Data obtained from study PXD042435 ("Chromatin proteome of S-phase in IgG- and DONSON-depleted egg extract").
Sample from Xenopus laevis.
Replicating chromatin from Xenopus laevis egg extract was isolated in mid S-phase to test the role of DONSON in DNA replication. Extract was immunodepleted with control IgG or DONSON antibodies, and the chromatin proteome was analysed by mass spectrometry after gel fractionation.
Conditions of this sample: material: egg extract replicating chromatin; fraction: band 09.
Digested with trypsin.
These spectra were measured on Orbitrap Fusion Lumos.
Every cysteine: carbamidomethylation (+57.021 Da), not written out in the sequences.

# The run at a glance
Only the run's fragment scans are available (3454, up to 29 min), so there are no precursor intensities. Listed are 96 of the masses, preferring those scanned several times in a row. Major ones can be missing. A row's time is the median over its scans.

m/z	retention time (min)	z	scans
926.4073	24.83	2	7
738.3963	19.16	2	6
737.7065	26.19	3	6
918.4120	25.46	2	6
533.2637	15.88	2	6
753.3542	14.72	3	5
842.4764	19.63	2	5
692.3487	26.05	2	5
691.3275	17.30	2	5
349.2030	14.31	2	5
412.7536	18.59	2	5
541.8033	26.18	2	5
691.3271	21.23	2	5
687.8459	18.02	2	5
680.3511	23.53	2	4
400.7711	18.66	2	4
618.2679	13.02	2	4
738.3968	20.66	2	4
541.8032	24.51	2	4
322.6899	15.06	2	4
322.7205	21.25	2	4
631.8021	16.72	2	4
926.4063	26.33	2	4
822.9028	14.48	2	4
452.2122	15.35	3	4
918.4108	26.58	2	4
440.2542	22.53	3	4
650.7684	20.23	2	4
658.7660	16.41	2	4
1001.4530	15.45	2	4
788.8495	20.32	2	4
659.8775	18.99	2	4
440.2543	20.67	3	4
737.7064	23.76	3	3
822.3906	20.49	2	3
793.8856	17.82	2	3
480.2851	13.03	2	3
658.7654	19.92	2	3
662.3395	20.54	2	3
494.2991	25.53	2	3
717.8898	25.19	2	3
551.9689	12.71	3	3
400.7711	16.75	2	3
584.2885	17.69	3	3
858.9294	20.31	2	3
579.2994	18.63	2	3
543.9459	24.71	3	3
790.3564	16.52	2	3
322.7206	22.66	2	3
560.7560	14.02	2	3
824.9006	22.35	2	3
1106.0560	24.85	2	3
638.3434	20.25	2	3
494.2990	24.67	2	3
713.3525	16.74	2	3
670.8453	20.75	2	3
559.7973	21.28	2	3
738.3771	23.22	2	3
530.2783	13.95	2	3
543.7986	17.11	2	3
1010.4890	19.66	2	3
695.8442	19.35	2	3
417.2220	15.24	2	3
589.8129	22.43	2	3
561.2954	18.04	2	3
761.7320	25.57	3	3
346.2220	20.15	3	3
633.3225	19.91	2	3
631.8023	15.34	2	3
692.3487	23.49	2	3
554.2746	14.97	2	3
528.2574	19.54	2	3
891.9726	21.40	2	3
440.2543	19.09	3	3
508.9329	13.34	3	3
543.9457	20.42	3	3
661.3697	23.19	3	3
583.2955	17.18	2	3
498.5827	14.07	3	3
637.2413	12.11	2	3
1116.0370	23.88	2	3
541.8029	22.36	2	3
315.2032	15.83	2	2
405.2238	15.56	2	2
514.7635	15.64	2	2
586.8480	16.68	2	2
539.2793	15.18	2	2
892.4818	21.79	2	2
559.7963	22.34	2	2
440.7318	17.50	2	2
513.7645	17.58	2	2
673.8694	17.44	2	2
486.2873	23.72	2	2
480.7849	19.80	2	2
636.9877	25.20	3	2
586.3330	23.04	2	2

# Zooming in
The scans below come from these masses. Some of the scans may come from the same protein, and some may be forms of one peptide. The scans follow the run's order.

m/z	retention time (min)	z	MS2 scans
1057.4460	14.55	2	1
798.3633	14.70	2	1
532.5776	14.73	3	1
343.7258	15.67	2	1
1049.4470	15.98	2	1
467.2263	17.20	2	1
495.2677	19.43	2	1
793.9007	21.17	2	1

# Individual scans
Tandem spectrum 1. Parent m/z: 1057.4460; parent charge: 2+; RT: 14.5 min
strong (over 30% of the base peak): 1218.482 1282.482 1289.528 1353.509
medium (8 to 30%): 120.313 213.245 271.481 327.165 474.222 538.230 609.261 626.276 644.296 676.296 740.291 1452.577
Best hit: STVGSTEVAPNSEDSDSM(+15.99)ER
Chance of being right: 90%
Fragment ions:
| m/z | ion |
|---|---|
| 327.165 | b4-18 |
| 538.230 | y4 |
| 644.296 | b7-18 |
| 740.291 | y6 |
| 1218.482 | y11-64 |
| 1282.482 | y11 |
| 1289.528 | y12-64 |
| 1353.509 | y12 |
| 1452.577 | y13 |

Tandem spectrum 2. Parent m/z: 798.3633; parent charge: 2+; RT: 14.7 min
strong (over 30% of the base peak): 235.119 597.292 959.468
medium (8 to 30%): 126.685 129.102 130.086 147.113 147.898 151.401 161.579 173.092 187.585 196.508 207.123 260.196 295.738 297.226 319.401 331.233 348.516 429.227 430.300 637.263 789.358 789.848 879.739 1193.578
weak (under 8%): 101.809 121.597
Best hit: EASDPHPDDSDVALK
Chance of being right: 90%
Fragment ions:
| m/z | ion |
|---|---|
| 129.102 | y1-18 |
| 130.086 | y1-17 |
| 147.113 | y1 |
| 173.092 | a2 |
| 207.123 | internal PH-28 |
| 235.119 | internal PH |
| 260.196 | y2 |
| 331.233 | y3 |
| 430.300 | y4 |
| 597.292 | y11(2+) |
| 789.358 | p-18(2+) |
| 789.848 | p-17(2+) |
| 959.468 | y9 |
| 1193.578 | y11 |

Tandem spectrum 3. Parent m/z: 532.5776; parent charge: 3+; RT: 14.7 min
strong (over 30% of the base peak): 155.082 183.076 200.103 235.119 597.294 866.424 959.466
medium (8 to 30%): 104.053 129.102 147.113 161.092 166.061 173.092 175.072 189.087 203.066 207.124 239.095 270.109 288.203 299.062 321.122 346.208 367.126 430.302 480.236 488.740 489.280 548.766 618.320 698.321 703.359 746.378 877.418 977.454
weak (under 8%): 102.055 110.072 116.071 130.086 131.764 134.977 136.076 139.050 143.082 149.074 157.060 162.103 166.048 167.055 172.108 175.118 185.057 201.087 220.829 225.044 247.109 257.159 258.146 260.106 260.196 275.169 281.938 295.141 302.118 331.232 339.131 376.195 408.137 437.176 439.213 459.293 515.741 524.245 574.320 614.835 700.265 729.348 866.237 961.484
Same neutral mass as scan 2, in a different charge state and at about the same time. The peaks in common include that scan's y1, y2, y3, y4, y9 and y11(2+).
Best hit: EASDPHPDDSDVALK
Chance of being right: 99%
Fragment ions:
| m/z | ion |
|---|---|
| 102.055 | a1 |
| 110.072 | immonium H |
| 129.102 | y1-18 |
| 130.086 | y1-17 |
| 147.113 | y1 |
| 173.092 | a2 |
| 183.076 | b2-18 |
| 201.087 | b2 |
| 260.196 | y2 |
| 270.109 | b3-18 |
| 331.232 | y3 |
| 430.302 | y4 |
| 437.176 | internal SDPH |
| 480.236 | y9(2+) |
| 548.766 | y10(2+) |
| 597.294 | y11(2+) |
| 698.321 | y13(2+) |
| 959.466 | y9 |
Probably co-isolated: STMQELNSR, charge 2, m/z 533.25; its peaks: y1 175.118, b2 189.087, y3 376.195, y4 489.280, y5 618.320, y6 746.378, y7 877.418

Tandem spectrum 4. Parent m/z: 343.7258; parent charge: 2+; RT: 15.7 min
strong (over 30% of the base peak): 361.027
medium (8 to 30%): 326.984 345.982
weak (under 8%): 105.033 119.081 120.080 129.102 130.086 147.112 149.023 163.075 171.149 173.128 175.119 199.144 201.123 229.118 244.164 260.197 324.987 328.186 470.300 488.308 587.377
Best hit: unassigned

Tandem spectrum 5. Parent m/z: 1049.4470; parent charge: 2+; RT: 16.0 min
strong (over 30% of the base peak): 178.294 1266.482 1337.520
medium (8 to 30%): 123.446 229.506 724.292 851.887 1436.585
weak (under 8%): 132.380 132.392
Compared with scan 1, the neutral mass is about 16.00 Da lighter. Shifted by that mass: that scan's y6 to 724.292, y11 to 1266.482, y12 to 1337.520, y13 to 1436.585.
Best hit: STVGSTEVAPNSEDSDSMER
Chance of being right: 60%
Alternative assignments: anything else (40%)
Fragment ions:
| m/z | ion |
|---|---|
| 724.292 | y6 |
| 1266.482 | y11 |
| 1337.520 | y12 |
| 1436.585 | y13 |

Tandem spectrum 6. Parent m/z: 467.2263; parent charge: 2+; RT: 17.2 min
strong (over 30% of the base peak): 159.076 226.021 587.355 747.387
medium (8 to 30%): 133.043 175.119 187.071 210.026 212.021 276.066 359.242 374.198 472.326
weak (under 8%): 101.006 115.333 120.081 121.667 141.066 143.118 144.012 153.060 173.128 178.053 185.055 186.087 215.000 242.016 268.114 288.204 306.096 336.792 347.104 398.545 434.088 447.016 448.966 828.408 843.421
Best hit: DACDLALR
Chance of being right: 99%
Fragment ions:
| m/z | ion |
|---|---|
| 133.043 | immonium C(cam) |
| 159.076 | a2 |
| 175.119 | y1 |
| 187.071 | b2 |
| 276.066 | internal CD |
| 288.204 | y2 |
| 347.104 | b3 |
| 359.242 | y3 |
| 374.198 | y6(2+) |
| 472.326 | y4 |
| 587.355 | y5 |
| 747.387 | y6 |

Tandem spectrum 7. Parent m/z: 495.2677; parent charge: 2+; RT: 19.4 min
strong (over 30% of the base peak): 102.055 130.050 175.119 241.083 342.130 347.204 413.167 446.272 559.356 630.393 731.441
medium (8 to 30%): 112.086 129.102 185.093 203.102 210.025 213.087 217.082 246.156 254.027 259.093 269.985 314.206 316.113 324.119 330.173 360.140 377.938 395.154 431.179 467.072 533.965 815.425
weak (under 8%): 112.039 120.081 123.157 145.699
Best hit: (+42.01)-SETALVTAR
Chance of being right: 99%
Fragment ions:
| m/z | ion |
|---|---|
| 102.055 | a1 |
| 112.086 | immonium R-17 |
| 130.050 | b1 |
| 175.119 | y1 |
| 241.083 | b2-18 |
| 246.156 | y2 |
| 259.093 | b2 |
| 314.206 | internal LVT |
| 330.173 | y3-17 |
| 342.130 | b3-18 |
| 347.204 | y3 |
| 360.140 | b3 |
| 413.167 | b4-18 |
| 431.179 | b4 |
| 446.272 | y4 |
| 559.356 | y5 |
| 630.393 | y6 |
| 731.441 | y7 |

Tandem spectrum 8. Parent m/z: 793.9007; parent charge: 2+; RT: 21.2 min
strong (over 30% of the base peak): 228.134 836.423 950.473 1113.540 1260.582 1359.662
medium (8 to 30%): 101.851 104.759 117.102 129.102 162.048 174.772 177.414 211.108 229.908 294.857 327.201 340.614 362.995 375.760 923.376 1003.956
Best hit: VQVFYNPTTQAYR
Chance of being right: 90%
Fragment ions:
| m/z | ion |
|---|---|
| 211.108 | b2-17 |
| 228.134 | b2 |
| 327.201 | b3 |
| 836.423 | y7 |
| 950.473 | y8 |
| 1113.540 | y9 |
| 1260.582 | y10 |
| 1359.662 | y11 |

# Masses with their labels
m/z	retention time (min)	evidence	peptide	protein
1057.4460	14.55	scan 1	STVGSTEVAPNSEDSDSM(+15.99)ER	Vasodilator-stimulated phosphoprotein (A0A8J1LNH7)
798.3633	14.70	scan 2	EASDPHPDDSDVALK	capza1
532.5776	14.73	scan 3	EASDPHPDDSDVALK	capza1
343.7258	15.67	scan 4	unknown	-
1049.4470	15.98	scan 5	STVGSTEVAPNSEDSDSMER (uncertain)	Vasodilator-stimulated phosphoprotein (A0A8J1LNH7), if the peptide is right
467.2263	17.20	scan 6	DACDLALR	capza1
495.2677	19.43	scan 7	(+42.01)-SETALVTAR	Vasodilator-stimulated phosphoprotein (A0A8J1LNH7)
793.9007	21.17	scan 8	VQVFYNPTTQAYR	Vasodilator-stimulated phosphoprotein (A0A8J1LNH7)

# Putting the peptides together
- Scans 1, 7 and 8: 3 peptides of Vasodilator-stimulated phosphoprotein (LOC108700560, A0A8J1LNH7). These scans cover residues 2-10, 36-48 and 314-333 of its 367 residues. Scan 5 may belong here too.
- Scans 2, 3 and 6: 2 peptides of F-actin-capping protein subunit alpha-1 (capza1, P25229). These scans cover residues 74-88 and 92-99 of its 256 residues.